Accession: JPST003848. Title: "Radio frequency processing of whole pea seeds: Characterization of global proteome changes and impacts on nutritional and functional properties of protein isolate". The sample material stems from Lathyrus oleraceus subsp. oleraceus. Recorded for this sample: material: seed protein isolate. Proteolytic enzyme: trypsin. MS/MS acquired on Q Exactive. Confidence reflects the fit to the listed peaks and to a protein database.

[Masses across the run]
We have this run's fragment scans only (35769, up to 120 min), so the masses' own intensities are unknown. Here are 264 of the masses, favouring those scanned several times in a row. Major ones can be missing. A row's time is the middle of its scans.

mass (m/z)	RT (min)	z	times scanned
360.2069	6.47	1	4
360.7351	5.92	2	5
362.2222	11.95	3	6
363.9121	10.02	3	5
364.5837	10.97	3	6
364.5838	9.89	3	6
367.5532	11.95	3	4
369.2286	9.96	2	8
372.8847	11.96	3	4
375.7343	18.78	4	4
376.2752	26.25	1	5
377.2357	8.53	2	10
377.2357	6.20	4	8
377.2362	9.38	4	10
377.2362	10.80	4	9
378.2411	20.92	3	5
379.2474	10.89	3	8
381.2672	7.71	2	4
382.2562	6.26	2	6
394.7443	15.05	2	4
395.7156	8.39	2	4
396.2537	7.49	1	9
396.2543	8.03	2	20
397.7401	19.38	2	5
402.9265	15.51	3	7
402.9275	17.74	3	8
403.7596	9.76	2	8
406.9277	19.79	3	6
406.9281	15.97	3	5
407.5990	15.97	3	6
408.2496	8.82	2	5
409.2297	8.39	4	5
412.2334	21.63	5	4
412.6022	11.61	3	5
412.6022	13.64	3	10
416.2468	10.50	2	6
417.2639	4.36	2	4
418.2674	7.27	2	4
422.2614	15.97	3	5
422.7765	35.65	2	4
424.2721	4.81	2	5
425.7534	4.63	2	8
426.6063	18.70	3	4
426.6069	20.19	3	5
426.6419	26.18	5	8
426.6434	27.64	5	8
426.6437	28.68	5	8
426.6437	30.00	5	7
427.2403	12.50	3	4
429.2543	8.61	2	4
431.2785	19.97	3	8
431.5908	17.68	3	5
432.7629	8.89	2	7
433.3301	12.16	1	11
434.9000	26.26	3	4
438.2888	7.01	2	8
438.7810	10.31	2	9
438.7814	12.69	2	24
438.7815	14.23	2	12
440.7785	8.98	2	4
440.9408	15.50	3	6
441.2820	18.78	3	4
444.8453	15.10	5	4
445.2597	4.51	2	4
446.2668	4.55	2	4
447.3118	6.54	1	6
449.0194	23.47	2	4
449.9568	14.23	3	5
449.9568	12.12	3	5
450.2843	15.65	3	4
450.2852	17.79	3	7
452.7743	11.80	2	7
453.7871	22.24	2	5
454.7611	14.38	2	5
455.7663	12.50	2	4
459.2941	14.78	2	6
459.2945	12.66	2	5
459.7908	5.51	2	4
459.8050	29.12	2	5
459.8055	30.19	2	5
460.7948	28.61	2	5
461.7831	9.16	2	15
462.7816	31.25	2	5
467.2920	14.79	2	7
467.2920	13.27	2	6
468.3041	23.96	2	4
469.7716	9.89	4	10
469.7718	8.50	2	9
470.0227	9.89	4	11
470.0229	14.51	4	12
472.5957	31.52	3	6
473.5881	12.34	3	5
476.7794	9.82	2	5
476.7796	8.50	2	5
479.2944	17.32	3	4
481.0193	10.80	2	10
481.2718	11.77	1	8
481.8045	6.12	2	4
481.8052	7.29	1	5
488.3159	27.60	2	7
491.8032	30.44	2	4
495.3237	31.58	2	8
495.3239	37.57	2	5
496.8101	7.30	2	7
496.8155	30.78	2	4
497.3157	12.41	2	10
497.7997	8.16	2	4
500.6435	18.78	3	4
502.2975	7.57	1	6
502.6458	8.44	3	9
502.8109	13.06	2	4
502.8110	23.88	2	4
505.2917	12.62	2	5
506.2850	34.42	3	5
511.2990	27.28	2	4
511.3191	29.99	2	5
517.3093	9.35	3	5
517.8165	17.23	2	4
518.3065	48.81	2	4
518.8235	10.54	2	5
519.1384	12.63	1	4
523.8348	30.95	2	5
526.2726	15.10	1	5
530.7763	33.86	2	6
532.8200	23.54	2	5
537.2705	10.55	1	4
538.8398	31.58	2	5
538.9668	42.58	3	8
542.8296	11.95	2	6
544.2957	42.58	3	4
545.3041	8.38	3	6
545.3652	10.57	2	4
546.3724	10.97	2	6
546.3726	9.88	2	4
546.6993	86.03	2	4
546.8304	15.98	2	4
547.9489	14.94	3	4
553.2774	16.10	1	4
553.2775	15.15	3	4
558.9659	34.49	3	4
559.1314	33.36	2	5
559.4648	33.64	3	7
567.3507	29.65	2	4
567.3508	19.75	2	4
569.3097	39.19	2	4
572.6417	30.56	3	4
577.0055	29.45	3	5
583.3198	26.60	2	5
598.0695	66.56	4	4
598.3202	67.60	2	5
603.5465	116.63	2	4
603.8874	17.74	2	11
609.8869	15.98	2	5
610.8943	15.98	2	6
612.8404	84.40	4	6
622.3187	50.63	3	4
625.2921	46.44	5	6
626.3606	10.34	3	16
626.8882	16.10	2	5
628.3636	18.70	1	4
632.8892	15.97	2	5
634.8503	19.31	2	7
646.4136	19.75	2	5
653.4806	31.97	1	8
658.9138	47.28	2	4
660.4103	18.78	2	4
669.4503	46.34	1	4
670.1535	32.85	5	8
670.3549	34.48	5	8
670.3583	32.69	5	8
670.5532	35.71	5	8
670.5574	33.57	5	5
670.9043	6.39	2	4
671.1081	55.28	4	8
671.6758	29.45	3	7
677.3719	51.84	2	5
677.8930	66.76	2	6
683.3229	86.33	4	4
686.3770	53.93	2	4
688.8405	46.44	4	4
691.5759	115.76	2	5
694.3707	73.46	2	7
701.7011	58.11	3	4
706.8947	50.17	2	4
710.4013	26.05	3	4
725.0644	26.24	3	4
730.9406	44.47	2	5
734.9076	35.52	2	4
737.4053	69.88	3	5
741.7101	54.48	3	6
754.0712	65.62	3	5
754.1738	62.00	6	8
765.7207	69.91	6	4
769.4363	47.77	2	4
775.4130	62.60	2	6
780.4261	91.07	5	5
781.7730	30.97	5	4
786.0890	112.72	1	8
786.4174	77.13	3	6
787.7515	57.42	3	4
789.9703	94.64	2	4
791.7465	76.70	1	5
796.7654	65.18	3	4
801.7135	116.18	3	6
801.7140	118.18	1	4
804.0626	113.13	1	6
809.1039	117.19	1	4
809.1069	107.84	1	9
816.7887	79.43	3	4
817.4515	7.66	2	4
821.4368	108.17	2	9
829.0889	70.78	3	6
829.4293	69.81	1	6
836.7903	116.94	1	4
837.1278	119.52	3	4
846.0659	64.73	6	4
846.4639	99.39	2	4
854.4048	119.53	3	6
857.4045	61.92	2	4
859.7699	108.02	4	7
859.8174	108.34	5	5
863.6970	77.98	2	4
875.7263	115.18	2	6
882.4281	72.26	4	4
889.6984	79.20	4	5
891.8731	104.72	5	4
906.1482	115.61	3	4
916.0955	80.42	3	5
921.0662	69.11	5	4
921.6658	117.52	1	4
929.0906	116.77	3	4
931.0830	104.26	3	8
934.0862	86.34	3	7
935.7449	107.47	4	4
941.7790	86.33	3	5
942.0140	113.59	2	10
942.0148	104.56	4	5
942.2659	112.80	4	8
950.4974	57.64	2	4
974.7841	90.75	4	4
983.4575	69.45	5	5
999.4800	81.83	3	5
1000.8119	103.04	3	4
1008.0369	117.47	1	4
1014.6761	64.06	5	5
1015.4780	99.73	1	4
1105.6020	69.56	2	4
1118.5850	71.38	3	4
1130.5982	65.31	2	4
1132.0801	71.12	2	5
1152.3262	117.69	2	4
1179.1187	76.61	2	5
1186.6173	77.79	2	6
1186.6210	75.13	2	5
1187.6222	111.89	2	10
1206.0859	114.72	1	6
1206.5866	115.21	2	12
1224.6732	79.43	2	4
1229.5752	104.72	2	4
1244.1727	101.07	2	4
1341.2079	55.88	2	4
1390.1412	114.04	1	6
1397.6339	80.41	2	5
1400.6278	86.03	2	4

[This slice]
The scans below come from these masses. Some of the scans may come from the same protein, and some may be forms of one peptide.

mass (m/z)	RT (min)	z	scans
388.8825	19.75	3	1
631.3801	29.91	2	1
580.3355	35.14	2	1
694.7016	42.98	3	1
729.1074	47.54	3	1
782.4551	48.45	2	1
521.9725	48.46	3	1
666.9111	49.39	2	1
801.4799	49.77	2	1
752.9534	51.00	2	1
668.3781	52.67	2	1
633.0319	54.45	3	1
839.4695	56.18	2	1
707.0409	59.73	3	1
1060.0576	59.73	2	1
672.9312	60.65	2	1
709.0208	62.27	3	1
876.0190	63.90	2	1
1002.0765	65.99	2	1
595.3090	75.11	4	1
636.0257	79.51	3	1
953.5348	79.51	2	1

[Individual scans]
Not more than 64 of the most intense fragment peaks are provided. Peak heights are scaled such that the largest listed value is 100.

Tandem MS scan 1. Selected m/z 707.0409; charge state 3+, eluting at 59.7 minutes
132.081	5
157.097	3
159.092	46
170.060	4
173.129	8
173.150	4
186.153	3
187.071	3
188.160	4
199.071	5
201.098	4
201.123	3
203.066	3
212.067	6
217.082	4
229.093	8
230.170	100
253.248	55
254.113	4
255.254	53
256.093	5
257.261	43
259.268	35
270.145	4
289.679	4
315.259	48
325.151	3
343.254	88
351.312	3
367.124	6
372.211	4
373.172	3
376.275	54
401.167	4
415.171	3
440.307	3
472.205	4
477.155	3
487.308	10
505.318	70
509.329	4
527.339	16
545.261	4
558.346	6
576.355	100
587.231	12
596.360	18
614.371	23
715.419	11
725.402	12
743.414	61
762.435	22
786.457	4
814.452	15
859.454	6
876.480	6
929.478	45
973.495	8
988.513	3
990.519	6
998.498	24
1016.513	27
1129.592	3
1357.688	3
Labelled peaks: 376.28 (y1 +K(tmt)); 505.32 (y2 +E); 576.36 (y3 +A); 762.44 (y4 +W); 876.48 (y5 +N); 990.52 (y6 +N); 343.25 (b1 +(tmt)-I); 440.31 (b2 +P); 527.34 (b3 +S); 614.37 (b4 +S); 743.41 (b5 +E); 814.45 (b6 +A); 929.48 (b7 +D); 1016.51 (b8 +S); 1129.59 (b9 +L); 1357.69 (b11 +NN); 487.31 (y2-H2O); 558.35 (y3-H2O); 859.45 (y5-NH3); 973.50 (y6-NH3); 509.33 (b3-H2O); 596.36 (b4-H2O); 725.40 (b5-H2O); 998.50 (b8-H2O); 315.26 (a1); 715.42 (a5); 786.46 (a6); 988.51 (a8); 173.13 (internal SL-CO); 187.07 (internal AD); 199.07 (internal SE-H2O); 201.10 (internal NN-CO); 201.12 (internal SL); 203.07 (internal DS); 217.08 (internal SE); 229.09 (internal NN); 401.17 (internal PSSE); 415.17 (internal NNW); 472.21 (internal PSSEA); 587.23 (internal PSSEAD); 159.09 (imm(W)); 230.17 (cleaved tag)
Call: (tmt)-IPSSEADSLNNWAEK(tmt) (high, 99%)
Source protein: Phytocyanin domain-containing protein (KIW84_051134, A0A9D4WNC8)

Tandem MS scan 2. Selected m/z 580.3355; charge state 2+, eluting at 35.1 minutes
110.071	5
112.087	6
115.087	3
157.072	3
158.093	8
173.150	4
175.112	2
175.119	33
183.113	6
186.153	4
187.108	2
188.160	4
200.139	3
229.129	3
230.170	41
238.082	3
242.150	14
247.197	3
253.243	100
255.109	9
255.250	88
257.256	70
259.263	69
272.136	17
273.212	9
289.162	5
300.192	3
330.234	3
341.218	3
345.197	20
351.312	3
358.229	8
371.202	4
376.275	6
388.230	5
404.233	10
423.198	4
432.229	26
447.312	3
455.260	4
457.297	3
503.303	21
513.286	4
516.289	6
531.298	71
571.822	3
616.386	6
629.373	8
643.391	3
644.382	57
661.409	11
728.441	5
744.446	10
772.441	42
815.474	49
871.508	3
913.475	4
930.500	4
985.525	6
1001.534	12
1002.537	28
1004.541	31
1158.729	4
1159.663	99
Labelled peaks: 175.12 (y1 +R); 289.16 (y2 +N); 388.23 (y3 +V); 516.29 (y4 +Q); 629.37 (y5 +L); 728.44 (y6 +V); 815.47 (y7 +S); 345.20 (b1 +(tmt)-D); 432.23 (b2 +S); 531.30 (b3 +V); 644.38 (b4 +L); 772.44 (b5 +Q); 871.51 (b6 +V); 158.09 (y1-NH3); 272.14 (y2-NH3); 371.20 (y3-NH3); 513.29 (b3-H2O); 404.23 (a2); 503.30 (a3); 616.39 (a4); 744.45 (a5); 571.82 (p-NH3 2+); 1159.66 (p); 300.19 (internal SVL); 341.22 (internal VLQ); 455.26 (internal LQVN); 112.09 (imm(R-NH3)); 230.17 (cleaved tag)
Call: (tmt)-DSVLQVNR (high, 99%)
Source protein: Phytocyanin domain-containing protein (KIW84_051134, A0A9D4WNC8)

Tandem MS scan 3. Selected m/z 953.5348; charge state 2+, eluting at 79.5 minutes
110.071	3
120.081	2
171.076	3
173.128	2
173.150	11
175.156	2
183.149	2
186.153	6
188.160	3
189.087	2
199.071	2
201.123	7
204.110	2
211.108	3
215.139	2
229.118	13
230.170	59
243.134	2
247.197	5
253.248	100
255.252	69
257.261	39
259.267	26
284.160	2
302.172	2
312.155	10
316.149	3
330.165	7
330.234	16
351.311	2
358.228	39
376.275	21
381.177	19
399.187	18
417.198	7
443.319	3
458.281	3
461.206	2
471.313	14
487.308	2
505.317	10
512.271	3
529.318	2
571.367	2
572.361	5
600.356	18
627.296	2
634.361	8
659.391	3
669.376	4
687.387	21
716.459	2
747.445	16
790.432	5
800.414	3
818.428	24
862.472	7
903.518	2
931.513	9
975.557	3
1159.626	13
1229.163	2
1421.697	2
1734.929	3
Labelled peaks: 376.28 (y1 +K(tmt)); 505.32 (y2 +E); 634.36 (y3 +E); 747.45 (y4 +L); 862.47 (y5 +D); 975.56 (y6 +L); 358.23 (b1 +(tmt)-Q); 471.31 (b2 +L); 600.36 (b3 +E); 687.39 (b4 +S); 818.43 (b5 +M); 931.51 (b6 +I); 1159.63 (b8 +LD); 487.31 (y2-H2O); 669.38 (b4-H2O); 800.41 (b5-H2O); 330.23 (a1); 443.32 (a2); 572.36 (a3); 659.39 (a4); 790.43 (a5); 903.52 (a6); 312.16 (internal LES-H2O); 330.17 (internal LES); 461.21 (internal LESM); 230.17 (cleaved tag)
Call: (tmt)-QLESMILDLEEK(tmt) (high, 99%)
Source protein: Uncharacterized protein (KIW84_074098, A0A9D4VSV0)

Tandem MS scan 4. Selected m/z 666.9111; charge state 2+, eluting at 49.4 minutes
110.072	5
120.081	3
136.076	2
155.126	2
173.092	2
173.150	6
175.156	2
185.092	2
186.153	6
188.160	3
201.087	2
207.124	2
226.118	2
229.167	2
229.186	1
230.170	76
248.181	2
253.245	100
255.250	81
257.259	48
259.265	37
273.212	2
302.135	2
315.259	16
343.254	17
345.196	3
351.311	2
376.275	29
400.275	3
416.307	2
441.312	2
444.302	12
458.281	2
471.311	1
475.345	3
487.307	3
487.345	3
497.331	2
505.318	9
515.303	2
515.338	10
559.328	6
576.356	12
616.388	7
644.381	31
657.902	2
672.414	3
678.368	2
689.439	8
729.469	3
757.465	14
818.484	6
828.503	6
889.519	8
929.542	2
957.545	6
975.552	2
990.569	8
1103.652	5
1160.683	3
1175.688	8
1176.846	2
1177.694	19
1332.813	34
Labelled peaks: 376.28 (y1 +K(tmt)); 505.32 (y2 +E); 576.36 (y3 +A); 689.44 (y4 +L); 818.48 (y5 +E); 889.52 (y6 +A); 990.57 (y7 +T); 343.25 (b1 +(tmt)-L); 444.30 (b2 +T); 515.34 (b3 +A); 644.38 (b4 +E); 757.47 (b5 +L); 828.50 (b6 +A); 957.55 (b7 +E); 487.31 (y2-H2O); 559.33 (y3-NH3); 672.41 (y4-NH3); 497.33 (b3-H2O); 315.26 (a1); 416.31 (a2); 487.35 (a3); 616.39 (a4); 729.47 (a5); 657.90 (p-H2O 2+); 1332.81 (p); 302.14 (internal TAE); 230.17 (cleaved tag)
Call: (tmt)-LTAELAEK(tmt) (high, 99%)
Source protein: Uncharacterized protein (KIW84_074098, A0A9D4VSV0)

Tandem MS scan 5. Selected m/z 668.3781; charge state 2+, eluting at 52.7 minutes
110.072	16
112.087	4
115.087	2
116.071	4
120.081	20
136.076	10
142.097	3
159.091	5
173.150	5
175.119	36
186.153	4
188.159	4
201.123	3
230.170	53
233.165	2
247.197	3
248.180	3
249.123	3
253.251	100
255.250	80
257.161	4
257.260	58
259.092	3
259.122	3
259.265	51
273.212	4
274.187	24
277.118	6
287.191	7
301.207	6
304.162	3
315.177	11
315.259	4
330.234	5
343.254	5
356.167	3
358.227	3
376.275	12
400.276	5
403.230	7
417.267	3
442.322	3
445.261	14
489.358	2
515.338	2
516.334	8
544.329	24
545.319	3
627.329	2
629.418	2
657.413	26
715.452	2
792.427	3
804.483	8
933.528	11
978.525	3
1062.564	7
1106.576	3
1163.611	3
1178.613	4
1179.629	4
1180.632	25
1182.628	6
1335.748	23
Labelled peaks: 175.12 (y1 +R); 274.19 (y2 +V); 403.23 (y3 +E); 792.43 (y6 +IFE); 978.53 (y8 +SV); 287.19 (b1 +(tmt)-G); 358.23 (b2 +A); 445.26 (b3 +S); 544.33 (b4 +V); 657.41 (b5 +I); 804.48 (b6 +F); 933.53 (b7 +E); 1062.56 (b8 +E); 257.16 (y2-NH3); 330.23 (a2); 417.27 (a3); 516.33 (a4); 629.42 (a5); 1335.75 (p); 112.09 (imm(R-NH3)); 120.08 (imm(F)); 230.17 (cleaved tag)
Call: (tmt)-GASVIFEEVR (high, 99%)
Source protein: a variant or close relative of ATP-dependent 6-phosphofructokinase (PFK, A0A9D4WK30)

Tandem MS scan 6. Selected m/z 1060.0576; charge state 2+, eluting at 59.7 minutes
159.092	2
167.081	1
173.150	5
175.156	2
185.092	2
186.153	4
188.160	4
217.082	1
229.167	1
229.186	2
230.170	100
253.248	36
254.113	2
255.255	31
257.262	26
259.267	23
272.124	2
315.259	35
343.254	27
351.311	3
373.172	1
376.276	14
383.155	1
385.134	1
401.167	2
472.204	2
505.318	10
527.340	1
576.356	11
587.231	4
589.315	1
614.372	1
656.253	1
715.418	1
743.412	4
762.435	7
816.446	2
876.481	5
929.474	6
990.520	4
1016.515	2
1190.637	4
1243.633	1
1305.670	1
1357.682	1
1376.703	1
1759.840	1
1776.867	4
Same neutral mass as scan 1, at another charge and at about the same time. Shared peaks include scan 1's b8, b11, y1, y2, y3, y4, y5 and y6.
Labelled peaks: 376.28 (y1 +K(tmt)); 505.32 (y2 +E); 576.36 (y3 +A); 762.44 (y4 +W); 876.48 (y5 +N); 990.52 (y6 +N); 1190.64 (y8 +SL); 1305.67 (y9 +D); 1376.70 (y10 +A); 1776.87 (y14); 343.25 (b1 +(tmt)-I); 527.34 (b3 +PS); 614.37 (b4 +S); 743.41 (b5 +E); 929.47 (b7 +AD); 1016.52 (b8 +S); 1243.63 (b10 +LN); 1357.68 (b11 +N); 1759.84 (y14-NH3); 315.26 (a1); 715.42 (a5); 254.11 (internal PSS-H2O); 272.12 (internal PSS); 401.17 (internal PSSE); 472.20 (internal PSSEA); 587.23 (internal PSSEAD); 159.09 (imm(W)); 230.17 (cleaved tag)
Call: (tmt)-IPSSEADSLNNWAEK(tmt) (high, 99%)
Source protein: Phytocyanin domain-containing protein (KIW84_051134, A0A9D4WNC8)

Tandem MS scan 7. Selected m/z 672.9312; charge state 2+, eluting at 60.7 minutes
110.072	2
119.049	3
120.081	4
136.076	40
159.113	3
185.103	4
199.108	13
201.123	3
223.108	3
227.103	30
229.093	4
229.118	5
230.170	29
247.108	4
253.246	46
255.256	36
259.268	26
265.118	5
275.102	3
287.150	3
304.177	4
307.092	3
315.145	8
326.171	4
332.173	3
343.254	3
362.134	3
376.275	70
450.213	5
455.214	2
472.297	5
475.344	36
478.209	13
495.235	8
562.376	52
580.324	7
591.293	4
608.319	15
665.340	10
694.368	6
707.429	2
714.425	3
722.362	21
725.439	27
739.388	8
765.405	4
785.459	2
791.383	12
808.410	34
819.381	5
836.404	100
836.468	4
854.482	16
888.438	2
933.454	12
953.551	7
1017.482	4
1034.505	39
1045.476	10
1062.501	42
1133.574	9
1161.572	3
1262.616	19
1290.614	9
Labelled peaks: 376.28 (y1 +K(tmt)); 343.25 (b1 +(tmt)-L); 472.30 (b2 +E); 714.43 (b4 +LE); 785.46 (b5 +A); 230.17 (cleaved tag)
Call: (tmt)-LELEAALK(tmt) (fairly high, 90%)
Source protein: Uncharacterized protein (KIW84_074098, A0A9D4VSV0)

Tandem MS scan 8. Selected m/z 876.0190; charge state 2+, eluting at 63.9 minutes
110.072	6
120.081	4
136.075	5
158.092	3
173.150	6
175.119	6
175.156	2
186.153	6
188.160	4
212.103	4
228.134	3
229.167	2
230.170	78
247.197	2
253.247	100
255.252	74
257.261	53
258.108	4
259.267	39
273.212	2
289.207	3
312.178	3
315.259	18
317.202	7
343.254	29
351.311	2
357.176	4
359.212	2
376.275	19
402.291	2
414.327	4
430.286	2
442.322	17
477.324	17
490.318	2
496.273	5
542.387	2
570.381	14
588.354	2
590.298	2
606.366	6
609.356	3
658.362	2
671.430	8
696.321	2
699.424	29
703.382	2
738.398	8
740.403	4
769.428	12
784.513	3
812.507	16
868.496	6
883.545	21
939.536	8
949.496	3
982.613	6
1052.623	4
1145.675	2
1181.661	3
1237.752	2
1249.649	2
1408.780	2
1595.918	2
Labelled peaks: 376.28 (y1 +K(tmt)); 477.32 (y2 +T); 606.37 (y3 +E); 769.43 (y4 +Y); 868.50 (y5 +V); 939.54 (y6 +A); 1052.62 (y7 +I); 1181.66 (y8 +E); 1408.78 (y10 +VQ); 343.25 (b1 +(tmt)-L); 442.32 (b2 +V); 570.38 (b3 +Q); 699.42 (b4 +E); 812.51 (b5 +I); 883.55 (b6 +A); 982.61 (b7 +V); 1145.68 (b8 +Y); 588.35 (y3-H2O); 315.26 (a1); 414.33 (a2); 542.39 (a3); 671.43 (a4); 784.51 (a5); 357.18 (internal VQE); 136.08 (imm(Y)); 230.17 (cleaved tag)
Call: (tmt)-LVQEIAVYETK(tmt) (high, 99%)
Source protein: Uncharacterized protein (KIW84_074098, A0A9D4VSV0)

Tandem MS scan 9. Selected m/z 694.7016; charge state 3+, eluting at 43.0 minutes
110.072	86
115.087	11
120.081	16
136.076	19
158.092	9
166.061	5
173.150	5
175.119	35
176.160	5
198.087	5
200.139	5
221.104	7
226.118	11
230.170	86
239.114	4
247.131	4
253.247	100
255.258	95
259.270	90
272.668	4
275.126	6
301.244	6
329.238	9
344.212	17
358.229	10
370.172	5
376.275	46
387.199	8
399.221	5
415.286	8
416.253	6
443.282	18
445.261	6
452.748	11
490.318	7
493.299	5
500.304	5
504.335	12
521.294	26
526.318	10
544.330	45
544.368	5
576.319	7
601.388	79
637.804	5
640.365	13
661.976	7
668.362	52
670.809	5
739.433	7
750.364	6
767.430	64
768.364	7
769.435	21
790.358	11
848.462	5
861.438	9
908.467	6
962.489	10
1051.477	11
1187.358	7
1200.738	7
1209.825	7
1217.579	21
Labelled peaks: 376.28 (y1 +K(tmt)); 504.34 (y2 +Q); 601.39 (y3 +P); 358.23 (b1 +(tmt)-Q); 521.29 (b2 +Y); 668.36 (b3 +F); 767.43 (b4 +V); 452.75 (b5 2+ +H); 1217.58 (b8-CH4SO); 493.30 (a2); 640.37 (a3); 739.43 (a4); 110.07 (imm(H)); 120.08 (imm(F)); 136.08 (imm(Y)); 230.17 (cleaved tag)
Call: (tmt)-QYFVHM(ox)DDTVPQK(tmt) (medium, 75%)
Source protein: ATP-dependent 6-phosphofructokinase (PFK, A0A9D4WK30), if the peptide is right

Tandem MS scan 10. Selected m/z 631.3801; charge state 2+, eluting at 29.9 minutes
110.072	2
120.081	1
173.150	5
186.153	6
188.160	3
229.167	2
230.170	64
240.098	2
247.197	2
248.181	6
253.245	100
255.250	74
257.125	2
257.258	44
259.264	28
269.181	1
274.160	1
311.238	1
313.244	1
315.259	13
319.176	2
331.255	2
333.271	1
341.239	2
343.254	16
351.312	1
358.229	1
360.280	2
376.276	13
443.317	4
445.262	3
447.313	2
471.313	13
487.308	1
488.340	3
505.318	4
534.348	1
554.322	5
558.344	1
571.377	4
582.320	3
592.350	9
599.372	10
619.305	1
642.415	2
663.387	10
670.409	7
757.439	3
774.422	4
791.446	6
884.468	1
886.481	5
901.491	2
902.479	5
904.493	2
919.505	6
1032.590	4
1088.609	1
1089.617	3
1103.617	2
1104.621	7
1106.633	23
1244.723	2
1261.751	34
Labelled peaks: 376.28 (y1 +K(tmt)); 505.32 (y2 +E); 592.35 (y3 +S); 663.39 (y4 +A); 791.45 (y5 +Q); 919.51 (y6 +Q); 343.25 (b1 +(tmt)-L); 471.31 (b2 +Q); 599.37 (b3 +Q); 670.41 (b4 +A); 757.44 (b5 +S); 886.48 (b6 +E); 487.31 (y2-H2O); 774.42 (y5-NH3); 901.49 (y6-H2O); 902.48 (y6-NH3); 315.26 (a1); 443.32 (a2); 571.38 (a3); 642.42 (a4); 1261.75 (p); 230.17 (cleaved tag)
Call: (tmt)-LQQASEK(tmt) (high, 99%)
Source protein: Uncharacterized protein (KIW84_074098, A0A9D4VSV0)

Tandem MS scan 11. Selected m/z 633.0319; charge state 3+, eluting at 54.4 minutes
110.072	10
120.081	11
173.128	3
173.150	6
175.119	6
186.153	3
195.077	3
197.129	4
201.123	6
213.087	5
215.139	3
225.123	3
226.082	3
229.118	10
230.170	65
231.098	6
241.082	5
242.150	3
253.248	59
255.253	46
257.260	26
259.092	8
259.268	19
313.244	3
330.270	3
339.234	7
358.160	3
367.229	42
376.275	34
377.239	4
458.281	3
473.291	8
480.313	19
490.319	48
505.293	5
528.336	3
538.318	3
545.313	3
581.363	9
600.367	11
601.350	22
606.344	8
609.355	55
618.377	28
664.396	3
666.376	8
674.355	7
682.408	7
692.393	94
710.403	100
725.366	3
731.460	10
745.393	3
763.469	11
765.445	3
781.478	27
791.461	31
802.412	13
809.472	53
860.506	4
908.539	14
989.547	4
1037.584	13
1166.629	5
Labelled peaks: 376.28 (y1 +K(tmt)); 490.32 (y2 +N); 618.38 (y3 +Q); 731.46 (y4 +L); 860.51 (y5 +E); 989.55 (y6 +E); 367.23 (b1 +(tmt)-H); 480.31 (b2 +L); 609.36 (b3 +E); 710.40 (b4 +T); 809.47 (b5 +V); 908.54 (b6 +V); 1037.58 (b7 +E); 1166.63 (b8 +E); 473.29 (y2-NH3); 600.37 (y3-H2O); 601.35 (y3-NH3); 692.39 (b4-H2O); 791.46 (b5-H2O); 339.23 (a1); 581.36 (a3); 682.41 (a4); 781.48 (a5); 173.13 (internal TV-CO); 201.12 (internal TV); 213.09 (internal ET-H2O); 229.12 (internal VE); 231.10 (internal ET); 241.08 (internal EE-H2O); 242.15 (internal LQ); 259.09 (internal EE); 358.16 (internal VEE); 110.07 (imm(H)); 230.17 (cleaved tag)
Call: (tmt)-HLETVVEELQNK(tmt) (high, 99%)
Source protein: Uncharacterized protein (KIW84_074098, A0A9D4VSV0)

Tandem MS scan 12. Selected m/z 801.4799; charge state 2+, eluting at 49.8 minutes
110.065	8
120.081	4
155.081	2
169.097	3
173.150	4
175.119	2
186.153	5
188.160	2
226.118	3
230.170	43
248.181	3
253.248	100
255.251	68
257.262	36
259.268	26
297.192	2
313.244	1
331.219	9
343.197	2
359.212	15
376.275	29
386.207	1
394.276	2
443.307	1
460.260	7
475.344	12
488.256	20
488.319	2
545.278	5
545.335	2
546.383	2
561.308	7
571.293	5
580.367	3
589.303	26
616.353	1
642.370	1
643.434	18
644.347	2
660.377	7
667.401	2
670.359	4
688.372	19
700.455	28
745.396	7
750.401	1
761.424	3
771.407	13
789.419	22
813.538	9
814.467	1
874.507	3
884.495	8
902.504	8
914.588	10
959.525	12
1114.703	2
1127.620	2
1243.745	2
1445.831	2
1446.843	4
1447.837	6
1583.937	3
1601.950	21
Labelled peaks: 376.28 (y1 +K(tmt)); 475.34 (y2 +V); 546.38 (y3 +A); 643.43 (y4 +P); 700.46 (y5 +G); 813.54 (y6 +L); 914.59 (y7 +T); 1114.70 (y9 +TV); 1243.75 (y10 +E); 359.21 (b1 +(tmt)-E); 488.26 (b2 +E); 589.30 (b3 +T); 688.37 (b4 +V); 789.42 (b5 +T); 902.50 (b6 +L); 959.53 (b7 +G); 1127.62 (b9 +PA); 571.29 (b3-H2O); 670.36 (b4-H2O); 771.41 (b5-H2O); 884.50 (b6-H2O); 331.22 (a1); 460.26 (a2); 561.31 (a3); 660.38 (a4); 761.42 (a5); 874.51 (a6); 1601.95 (p); 155.08 (internal GP); 169.10 (internal PA); 226.12 (internal GPA); 230.17 (cleaved tag)
Call: (tmt)-EETVTLGPAVK(tmt) (high, 99%)
Source protein: 40S ribosomal protein S14 (KIW84_015069, A0A9D5H085)

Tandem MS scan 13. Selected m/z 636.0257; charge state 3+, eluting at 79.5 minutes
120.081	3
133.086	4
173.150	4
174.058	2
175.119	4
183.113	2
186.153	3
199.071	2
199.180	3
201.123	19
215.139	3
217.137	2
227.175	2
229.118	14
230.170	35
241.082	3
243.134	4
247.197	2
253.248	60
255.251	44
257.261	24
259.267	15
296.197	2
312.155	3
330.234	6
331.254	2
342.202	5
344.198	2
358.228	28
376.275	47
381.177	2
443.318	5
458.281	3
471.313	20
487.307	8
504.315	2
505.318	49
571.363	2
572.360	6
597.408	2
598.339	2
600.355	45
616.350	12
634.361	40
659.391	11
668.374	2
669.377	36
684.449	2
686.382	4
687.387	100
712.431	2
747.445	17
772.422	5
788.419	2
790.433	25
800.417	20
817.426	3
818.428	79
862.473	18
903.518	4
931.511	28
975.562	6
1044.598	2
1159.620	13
The same neutral mass as scan 3, in a different charge state and at about the same time. The peaks in common include scan 3's b6, b8, y1, y2, y3, y4, y5 and y6.
Labelled peaks: 376.28 (y1 +K(tmt)); 505.32 (y2 +E); 634.36 (y3 +E); 747.45 (y4 +L); 862.47 (y5 +D); 975.56 (y6 +L); 358.23 (b1 +(tmt)-Q); 471.31 (b2 +L); 600.36 (b3 +E); 687.39 (b4 +S); 818.43 (b5 +M); 931.51 (b6 +I); 1044.60 (b7 +L); 1159.62 (b8 +D); 487.31 (y2-H2O); 616.35 (y3-H2O); 669.38 (b4-H2O); 800.42 (b5-H2O); 330.23 (a1); 443.32 (a2); 572.36 (a3); 659.39 (a4); 790.43 (a5); 903.52 (a6); 199.18 (internal IL-CO); 201.12 (internal LD-CO); 215.14 (internal LE-CO); 227.18 (internal IL); 229.12 (internal LD); 243.13 (internal LE); 342.20 (internal ILD); 230.17 (cleaved tag)
Call: (tmt)-QLESMILDLEEK(tmt) (high, 99%)
Source protein: Uncharacterized protein (KIW84_074098, A0A9D4VSV0)

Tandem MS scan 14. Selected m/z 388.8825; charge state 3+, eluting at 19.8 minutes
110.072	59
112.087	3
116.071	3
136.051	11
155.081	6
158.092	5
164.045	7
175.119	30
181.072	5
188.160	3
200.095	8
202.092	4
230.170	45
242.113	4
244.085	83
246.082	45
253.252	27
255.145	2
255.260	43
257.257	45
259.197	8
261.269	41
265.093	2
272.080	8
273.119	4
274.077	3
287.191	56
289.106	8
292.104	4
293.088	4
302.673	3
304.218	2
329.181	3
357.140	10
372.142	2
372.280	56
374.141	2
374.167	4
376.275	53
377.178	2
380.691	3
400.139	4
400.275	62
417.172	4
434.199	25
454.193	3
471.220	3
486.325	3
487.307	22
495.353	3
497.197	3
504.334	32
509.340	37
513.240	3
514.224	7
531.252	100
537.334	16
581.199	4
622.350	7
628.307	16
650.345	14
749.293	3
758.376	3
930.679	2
Labelled peaks: 175.12 (y1 +R); 377.18 (y3 +SD); 434.20 (y4 +G); 531.25 (y5 +P); 628.31 (y6 +P); 287.19 (b1 +(tmt)-G); 400.28 (b2 +L); 537.33 (b3 +H); 158.09 (y1-NH3); 273.12 (y2-NH3); 417.17 (y4-NH3); 513.24 (y5-H2O); 514.22 (y5-NH3); 259.20 (a1); 372.28 (a2); 509.34 (a3); 155.08 (internal PG); 242.11 (internal PGS); 357.14 (internal PGSD); 454.19 (internal PPGSD); 110.07 (imm(H)); 112.09 (imm(R-NH3)); 230.17 (cleaved tag)
Call: (tmt)-GLHPPGSDR (high, 99%)
Source protein: Oleosin (KIW84_015569, A0A9D5BR72)

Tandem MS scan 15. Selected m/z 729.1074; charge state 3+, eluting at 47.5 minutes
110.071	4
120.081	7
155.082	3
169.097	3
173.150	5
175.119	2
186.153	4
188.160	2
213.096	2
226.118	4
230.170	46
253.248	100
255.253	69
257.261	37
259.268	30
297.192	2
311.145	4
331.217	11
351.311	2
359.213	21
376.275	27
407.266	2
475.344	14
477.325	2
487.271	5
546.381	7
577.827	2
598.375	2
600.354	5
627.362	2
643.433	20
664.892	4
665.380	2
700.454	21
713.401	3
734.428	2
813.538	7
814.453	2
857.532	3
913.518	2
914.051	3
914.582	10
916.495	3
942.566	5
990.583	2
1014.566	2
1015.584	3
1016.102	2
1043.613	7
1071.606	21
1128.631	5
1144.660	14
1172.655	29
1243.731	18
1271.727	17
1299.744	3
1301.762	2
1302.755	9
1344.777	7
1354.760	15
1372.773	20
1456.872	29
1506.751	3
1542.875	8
Compared with scan 12, the neutral mass is about 583.36 Da heavier. Shared peaks include that scan's b1, y1, y2, y3, y4, y5 and y7. Shifted by that mass: scan 12's b2 to 1071.61 (b5 here), b3 to 1172.66 (b6 here), b4 to 1271.73 (b7 here), b5 to 1372.77 (b8 here), b7 to 1542.88 (b10 here).
Labelled peaks: 376.28 (y1 +K(tmt)); 475.34 (y2 +V); 546.38 (y3 +A); 643.43 (y4 +P); 700.45 (y5 +G); 914.58 (y7 +TL); 914.05 (y13 2+); 359.21 (b1 +(tmt)-E); 407.27 (b3 2+ +PK(tmt)); 942.57 (b4 +E); 1071.61 (b5 +E); 1172.66 (b6 +T); 1271.73 (b7 +V); 1372.77 (b8 +T); 1542.88 (b10 +LG); 577.83 (b6-H2O 2+); 627.36 (b7-H2O 2+); 1354.76 (b8-H2O); 734.43 (b9-H2O 2+); 331.22 (a1); 1043.61 (a5); 1144.66 (a6); 1243.73 (a7); 1344.78 (a8); 226.12 (internal GPA); 713.40 (internal PK(tmt)EE); 814.45 (internal PK(tmt)EET); 913.52 (internal PK(tmt)EETV); 230.17 (cleaved tag)
Call: (tmt)-EPK(tmt)EETVTLGPAVK(tmt) (high, 99%)
Source protein: 40S ribosomal protein S14 (KIW84_015069, A0A9D5H085)

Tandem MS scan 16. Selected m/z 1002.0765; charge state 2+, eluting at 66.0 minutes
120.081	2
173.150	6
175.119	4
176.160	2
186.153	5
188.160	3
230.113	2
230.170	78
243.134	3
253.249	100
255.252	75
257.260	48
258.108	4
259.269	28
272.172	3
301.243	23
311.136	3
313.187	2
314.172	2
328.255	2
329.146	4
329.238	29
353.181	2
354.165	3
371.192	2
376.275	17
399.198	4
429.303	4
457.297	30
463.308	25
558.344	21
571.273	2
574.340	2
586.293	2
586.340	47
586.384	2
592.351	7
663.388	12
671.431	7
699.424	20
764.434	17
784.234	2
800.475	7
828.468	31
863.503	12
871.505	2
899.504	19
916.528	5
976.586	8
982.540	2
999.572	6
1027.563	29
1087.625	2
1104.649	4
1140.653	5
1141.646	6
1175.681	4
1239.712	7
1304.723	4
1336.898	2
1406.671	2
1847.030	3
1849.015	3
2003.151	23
Labelled peaks: 376.28 (y1 +K(tmt)); 463.31 (y2 +S); 592.35 (y3 +E); 663.39 (y4 +A); 764.43 (y5 +T); 863.50 (y6 +V); 976.59 (y7 +L); 1104.65 (y8 +Q); 1175.68 (y9 +A); 1304.72 (y10 +E); 329.24 (b1 +(tmt)-V); 457.30 (b2 +Q); 586.34 (b3 +E); 699.42 (b4 +I); 828.47 (b5 +E); 899.50 (b6 +A); 1027.56 (b7 +Q); 1140.65 (b8 +L); 1239.71 (b9 +V); 574.34 (y3-H2O); 1087.63 (y8-NH3); 301.24 (a1); 429.30 (a2); 558.34 (a3); 671.43 (a4); 800.48 (a5); 871.51 (a6); 999.57 (a7); 2003.15 (p); 230.11 (internal QE-CO); 243.13 (internal EI); 258.11 (internal QE); 311.14 (internal EAQ-H2O); 313.19 (internal AQL); 314.17 (internal IEA); 329.15 (internal EAQ); 353.18 (internal QEI-H2O); 371.19 (internal QEI); 230.17 (cleaved tag); 1141.65 (b8 M+1)
Call: (tmt)-VQEIEAQLVTAESK(tmt) (high, 99%)
Source protein: Uncharacterized protein (KIW84_074098, A0A9D4VSV0)

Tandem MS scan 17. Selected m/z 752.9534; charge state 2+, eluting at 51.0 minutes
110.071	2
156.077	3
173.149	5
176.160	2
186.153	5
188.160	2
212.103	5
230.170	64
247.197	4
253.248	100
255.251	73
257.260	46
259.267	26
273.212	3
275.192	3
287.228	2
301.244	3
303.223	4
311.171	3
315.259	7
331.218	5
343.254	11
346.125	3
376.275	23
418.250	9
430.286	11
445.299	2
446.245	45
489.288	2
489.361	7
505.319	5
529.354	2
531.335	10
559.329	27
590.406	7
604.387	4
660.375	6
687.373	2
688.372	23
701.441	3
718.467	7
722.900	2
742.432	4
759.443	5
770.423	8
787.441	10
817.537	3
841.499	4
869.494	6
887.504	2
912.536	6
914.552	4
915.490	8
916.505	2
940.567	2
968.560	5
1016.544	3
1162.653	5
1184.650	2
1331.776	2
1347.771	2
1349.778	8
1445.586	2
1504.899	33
Labelled peaks: 376.28 (y1 +K(tmt)); 489.36 (y2 +L); 590.41 (y3 +T); 718.47 (y4 +Q); 817.54 (y5 +V); 1162.65 (y8 +SEE); 343.25 (b1 +(tmt)-L); 430.29 (b2 +S); 559.33 (b3 +E); 688.37 (b4 +E); 787.44 (b5 +V); 915.49 (b6 +Q); 1016.54 (b7 +T); 701.44 (y4-NH3); 315.26 (a1); 531.34 (a3); 660.38 (a4); 759.44 (a5); 887.50 (a6); 1504.90 (p); 346.13 (internal SEE); 230.17 (cleaved tag)
Call: (tmt)-LSEEVQTLK(tmt) (high, 99%)
Source protein: Uncharacterized protein (KIW84_074098, A0A9D4VSV0)

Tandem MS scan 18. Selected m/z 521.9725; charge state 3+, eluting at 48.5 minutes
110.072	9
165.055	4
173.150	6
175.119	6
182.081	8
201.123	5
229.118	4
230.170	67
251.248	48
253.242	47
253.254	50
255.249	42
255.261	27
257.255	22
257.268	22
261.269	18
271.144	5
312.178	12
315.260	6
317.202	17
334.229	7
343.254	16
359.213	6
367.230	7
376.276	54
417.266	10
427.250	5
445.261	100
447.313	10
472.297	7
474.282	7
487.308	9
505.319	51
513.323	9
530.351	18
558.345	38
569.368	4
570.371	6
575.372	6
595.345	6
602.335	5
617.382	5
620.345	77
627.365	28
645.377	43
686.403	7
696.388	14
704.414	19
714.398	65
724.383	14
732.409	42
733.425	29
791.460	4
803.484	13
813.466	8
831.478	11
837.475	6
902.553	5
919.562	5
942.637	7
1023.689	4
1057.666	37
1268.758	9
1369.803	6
Labelled peaks: 376.28 (y1 +K(tmt)); 505.32 (y2 +E); 620.35 (y3 +D); 733.43 (y4 +I); 317.20 (b1 +(tmt)-S); 445.26 (b2 +Q); 558.35 (b3 +I); 645.38 (b4 +S); 732.41 (b5 +S); 831.48 (b6 +V); 487.31 (y2-H2O); 602.34 (y3-H2O); 427.25 (b2-H2O); 627.37 (b4-H2O); 714.40 (b5-H2O); 813.47 (b6-H2O); 417.27 (a2); 530.35 (a3); 617.38 (a4); 704.41 (a5); 803.48 (a6); 201.12 (internal IS); 229.12 (internal ID); 230.17 (cleaved tag)
Call: (tmt)-SQISSVIDEK(tmt) (high, 99%)
Source protein: Uncharacterized protein (KIW84_074098, A0A9D4VSV0)

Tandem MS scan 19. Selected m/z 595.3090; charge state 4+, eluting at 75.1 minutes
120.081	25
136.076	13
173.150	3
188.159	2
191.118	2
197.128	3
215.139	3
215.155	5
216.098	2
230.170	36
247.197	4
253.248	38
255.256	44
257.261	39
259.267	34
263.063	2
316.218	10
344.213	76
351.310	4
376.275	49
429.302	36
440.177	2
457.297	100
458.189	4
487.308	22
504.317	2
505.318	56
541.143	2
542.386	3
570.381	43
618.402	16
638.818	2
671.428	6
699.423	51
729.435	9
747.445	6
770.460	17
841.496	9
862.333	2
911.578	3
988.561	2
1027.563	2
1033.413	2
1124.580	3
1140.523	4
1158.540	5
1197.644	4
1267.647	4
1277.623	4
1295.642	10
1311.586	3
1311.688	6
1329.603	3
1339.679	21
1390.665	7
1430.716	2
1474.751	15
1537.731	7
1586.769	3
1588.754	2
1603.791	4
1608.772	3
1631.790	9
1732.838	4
Labelled peaks: 376.28 (y1 +K[+229.1629]); 505.32 (y2 +E); 618.40 (y3 +L); 747.45 (y4 +E); 1339.68 (b9); 487.31 (y2-H2O); 729.44 (y4-H2O); 120.08 (imm(F)); 136.08 (imm(Y)); 230.17 (cleaved tag)
Call: [+229.1629]-VETNLRC[+45.9877]FTYEELEK[+229.1629] (fairly high, 90%)
Source protein: Receptor-like serine/threonine-protein kinase (KIW84_046161, A0A9D4XMD4)

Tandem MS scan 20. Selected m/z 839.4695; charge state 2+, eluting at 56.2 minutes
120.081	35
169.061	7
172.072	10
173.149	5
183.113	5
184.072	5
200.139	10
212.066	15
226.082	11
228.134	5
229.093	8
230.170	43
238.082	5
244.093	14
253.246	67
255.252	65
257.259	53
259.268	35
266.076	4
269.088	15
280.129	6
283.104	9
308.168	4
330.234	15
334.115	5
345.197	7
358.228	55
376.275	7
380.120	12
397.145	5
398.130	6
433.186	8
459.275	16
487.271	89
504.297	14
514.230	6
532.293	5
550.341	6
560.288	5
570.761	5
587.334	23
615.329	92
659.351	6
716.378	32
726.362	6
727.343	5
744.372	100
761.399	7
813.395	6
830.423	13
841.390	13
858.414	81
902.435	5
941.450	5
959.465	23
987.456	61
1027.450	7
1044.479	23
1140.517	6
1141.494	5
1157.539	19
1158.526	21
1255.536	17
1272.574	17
Labelled peaks: 376.28 (y1 +K(tmt)); 550.34 (y3 +SS); 345.20 (b1 +(tmt)-D); 560.29 (b3 +NT); 659.35 (b4 +V); 902.44 (b6 +NE); 532.29 (a3); 230.17 (cleaved tag)
Call: (tmt)-DNTVNELLSSK(tmt) (fairly high, 90%)
Source protein: Uncharacterized protein (KIW84_074098, A0A9D4VSV0)

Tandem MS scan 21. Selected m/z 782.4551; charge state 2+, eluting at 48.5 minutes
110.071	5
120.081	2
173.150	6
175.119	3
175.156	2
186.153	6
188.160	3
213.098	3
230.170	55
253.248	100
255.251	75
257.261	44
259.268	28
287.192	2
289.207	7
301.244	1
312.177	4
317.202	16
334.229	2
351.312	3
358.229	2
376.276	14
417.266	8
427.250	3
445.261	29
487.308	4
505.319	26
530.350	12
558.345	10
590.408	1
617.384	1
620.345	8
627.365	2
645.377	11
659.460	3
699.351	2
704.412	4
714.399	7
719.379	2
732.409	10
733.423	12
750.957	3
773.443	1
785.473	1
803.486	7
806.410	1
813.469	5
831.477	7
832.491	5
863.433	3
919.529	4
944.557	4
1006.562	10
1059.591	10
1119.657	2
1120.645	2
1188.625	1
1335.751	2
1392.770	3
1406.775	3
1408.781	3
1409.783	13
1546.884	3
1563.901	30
Same neutral mass as scan 18, in a different charge state and at about the same time. Recurring here: that scan's b3, b4, b5, b6, y1, y2, y3 and y4.
Labelled peaks: 376.28 (y1 +K(tmt)); 505.32 (y2 +E); 620.35 (y3 +D); 733.42 (y4 +I); 832.49 (y5 +V); 919.53 (y6 +S); 1006.56 (y7 +S); 317.20 (b1 +(tmt)-S); 445.26 (b2 +Q); 558.35 (b3 +I); 645.38 (b4 +S); 732.41 (b5 +S); 831.48 (b6 +V); 944.56 (b7 +I); 1059.59 (b8 +D); 1188.63 (b9 +E); 487.31 (y2-H2O); 427.25 (b2-H2O); 627.37 (b4-H2O); 714.40 (b5-H2O); 813.47 (b6-H2O); 289.21 (a1); 417.27 (a2); 530.35 (a3); 617.38 (a4); 704.41 (a5); 803.49 (a6); 773.44 (p-H2O 2+); 1563.90 (p); 230.17 (cleaved tag)
Call: (tmt)-SQISSVIDEK(tmt) (high, 99%)
Source protein: Uncharacterized protein (KIW84_074098, A0A9D4VSV0)

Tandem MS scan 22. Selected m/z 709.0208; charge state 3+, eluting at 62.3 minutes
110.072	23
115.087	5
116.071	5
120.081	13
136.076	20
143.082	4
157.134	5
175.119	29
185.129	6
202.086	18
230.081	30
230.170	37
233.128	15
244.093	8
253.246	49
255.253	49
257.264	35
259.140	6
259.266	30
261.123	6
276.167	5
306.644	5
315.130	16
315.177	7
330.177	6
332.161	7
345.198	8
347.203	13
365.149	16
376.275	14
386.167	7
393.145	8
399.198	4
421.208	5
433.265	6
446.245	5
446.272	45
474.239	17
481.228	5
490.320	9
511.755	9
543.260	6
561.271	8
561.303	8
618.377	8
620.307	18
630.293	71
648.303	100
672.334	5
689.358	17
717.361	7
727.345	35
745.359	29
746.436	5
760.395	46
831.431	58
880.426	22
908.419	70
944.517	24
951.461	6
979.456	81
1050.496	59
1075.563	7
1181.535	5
Labelled peaks: 175.12 (y1 +R); 276.17 (y2 +T); 347.20 (y3 +A); 446.27 (y4 +V); 561.30 (y5 +D); 689.36 (y6 +Q); 760.40 (y7 +A); 831.43 (y8 +A); 944.52 (y9 +L); 1075.56 (y10 +M); 345.20 (b1 +(tmt)-D); 474.24 (b2 +E); 561.27 (b3 +S); 648.30 (b4 +S); 745.36 (b5 +P); 908.42 (b6 +Y); 979.46 (b7 +A); 1050.50 (b8 +A); 1181.54 (b9 +M); 259.14 (y2-NH3); 330.18 (y3-NH3); 672.33 (y6-NH3); 543.26 (b3-H2O); 630.29 (b4-H2O); 727.35 (b5-H2O); 446.25 (a2); 620.31 (a4); 717.36 (a5); 880.43 (a6); 951.46 (a7); 115.09 (internal AA-CO); 143.08 (internal AA); 157.13 (internal LA-CO); 185.13 (internal LA); 233.13 (internal PY-CO); 244.09 (internal QD); 261.12 (internal PY); 315.13 (internal AQD); 332.16 (internal PYA); 386.17 (internal AAQD); 136.08 (imm(Y)); 230.17 (cleaved tag)
Call: (tmt)-DESSPYAAMLAAQDVATR (high, 99%)
Source protein: 40S ribosomal protein S14 (KIW84_015069, A0A9D5H085)

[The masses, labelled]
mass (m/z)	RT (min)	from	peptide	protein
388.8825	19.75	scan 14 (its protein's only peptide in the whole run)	(tmt)-GLHPPGSDR	Oleosin (A0A9D5BR72) (rests on one peptide)
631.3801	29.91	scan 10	(tmt)-LQQASEK(tmt)	Uncharacterized protein (A0A9D4VSV0)
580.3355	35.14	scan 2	(tmt)-DSVLQVNR	Phytocyanin domain-containing protein (A0A9D4WNC8)
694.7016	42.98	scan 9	(tmt)-QYFVHM(ox)DDTVPQK(tmt) (uncertain)	PFK, if the peptide is right
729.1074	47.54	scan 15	(tmt)-EPK(tmt)EETVTLGPAVK(tmt)	40S ribosomal protein S14 (A0A9D5H085)
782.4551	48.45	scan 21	(tmt)-SQISSVIDEK(tmt)	Uncharacterized protein (A0A9D4VSV0)
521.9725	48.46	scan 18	(tmt)-SQISSVIDEK(tmt)	Uncharacterized protein (A0A9D4VSV0)
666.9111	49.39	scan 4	(tmt)-LTAELAEK(tmt)	Uncharacterized protein (A0A9D4VSV0)
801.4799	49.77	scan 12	(tmt)-EETVTLGPAVK(tmt)	40S ribosomal protein S14 (A0A9D5H085)
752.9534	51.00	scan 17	(tmt)-LSEEVQTLK(tmt)	Uncharacterized protein (A0A9D4VSV0)
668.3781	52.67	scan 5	(tmt)-GASVIFEEVR	a variant or close relative of PFK
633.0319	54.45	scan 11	(tmt)-HLETVVEELQNK(tmt)	Uncharacterized protein (A0A9D4VSV0)
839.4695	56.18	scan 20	(tmt)-DNTVNELLSSK(tmt)	Uncharacterized protein (A0A9D4VSV0)
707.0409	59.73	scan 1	(tmt)-IPSSEADSLNNWAEK(tmt)	Phytocyanin domain-containing protein (A0A9D4WNC8)
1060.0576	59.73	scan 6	(tmt)-IPSSEADSLNNWAEK(tmt)	Phytocyanin domain-containing protein (A0A9D4WNC8)
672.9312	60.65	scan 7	(tmt)-LELEAALK(tmt)	Uncharacterized protein (A0A9D4VSV0)
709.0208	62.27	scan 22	(tmt)-DESSPYAAMLAAQDVATR	40S ribosomal protein S14 (A0A9D5H085)
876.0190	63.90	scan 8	(tmt)-LVQEIAVYETK(tmt)	Uncharacterized protein (A0A9D4VSV0)
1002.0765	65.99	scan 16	(tmt)-VQEIEAQLVTAESK(tmt)	Uncharacterized protein (A0A9D4VSV0)
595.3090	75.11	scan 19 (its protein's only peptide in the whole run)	[+229.1629]-VETNLRC[+45.9877]FTYEELEK[+229.1629]	Receptor-like serine/threonine-protein kinase (A0A9D4XMD4) (rests on one peptide)
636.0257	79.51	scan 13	(tmt)-QLESMILDLEEK(tmt)	Uncharacterized protein (A0A9D4VSV0)
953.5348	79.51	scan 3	(tmt)-QLESMILDLEEK(tmt)	Uncharacterized protein (A0A9D4VSV0)

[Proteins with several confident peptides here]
- Scans 1, 2 and 6: 2 peptides of Phytocyanin domain-containing protein (KIW84_051134, A0A9D4WNC8). These scans cover residues 38-52 and 70-77 of its 185 residues.
- Scans 3, 4, 7, 8, 10, 11, 13, 16, 17, 18, 20 and 21: 10 peptides of Uncharacterized protein (KIW84_074098, A0A9D4VSV0). These scans cover residues 1009-1020, 1038-1048, 1056-1074, 1084-1102, 1115-1126, 1158-1171, 1236-1243 and 1270-1276 of its 1360 residues.
- Scans 12, 15 and 22: 3 peptides of 40S ribosomal protein S14 (KIW84_015069, A0A9D5H085). These scans cover residues 35-48 and 93-110 of its 177 residues.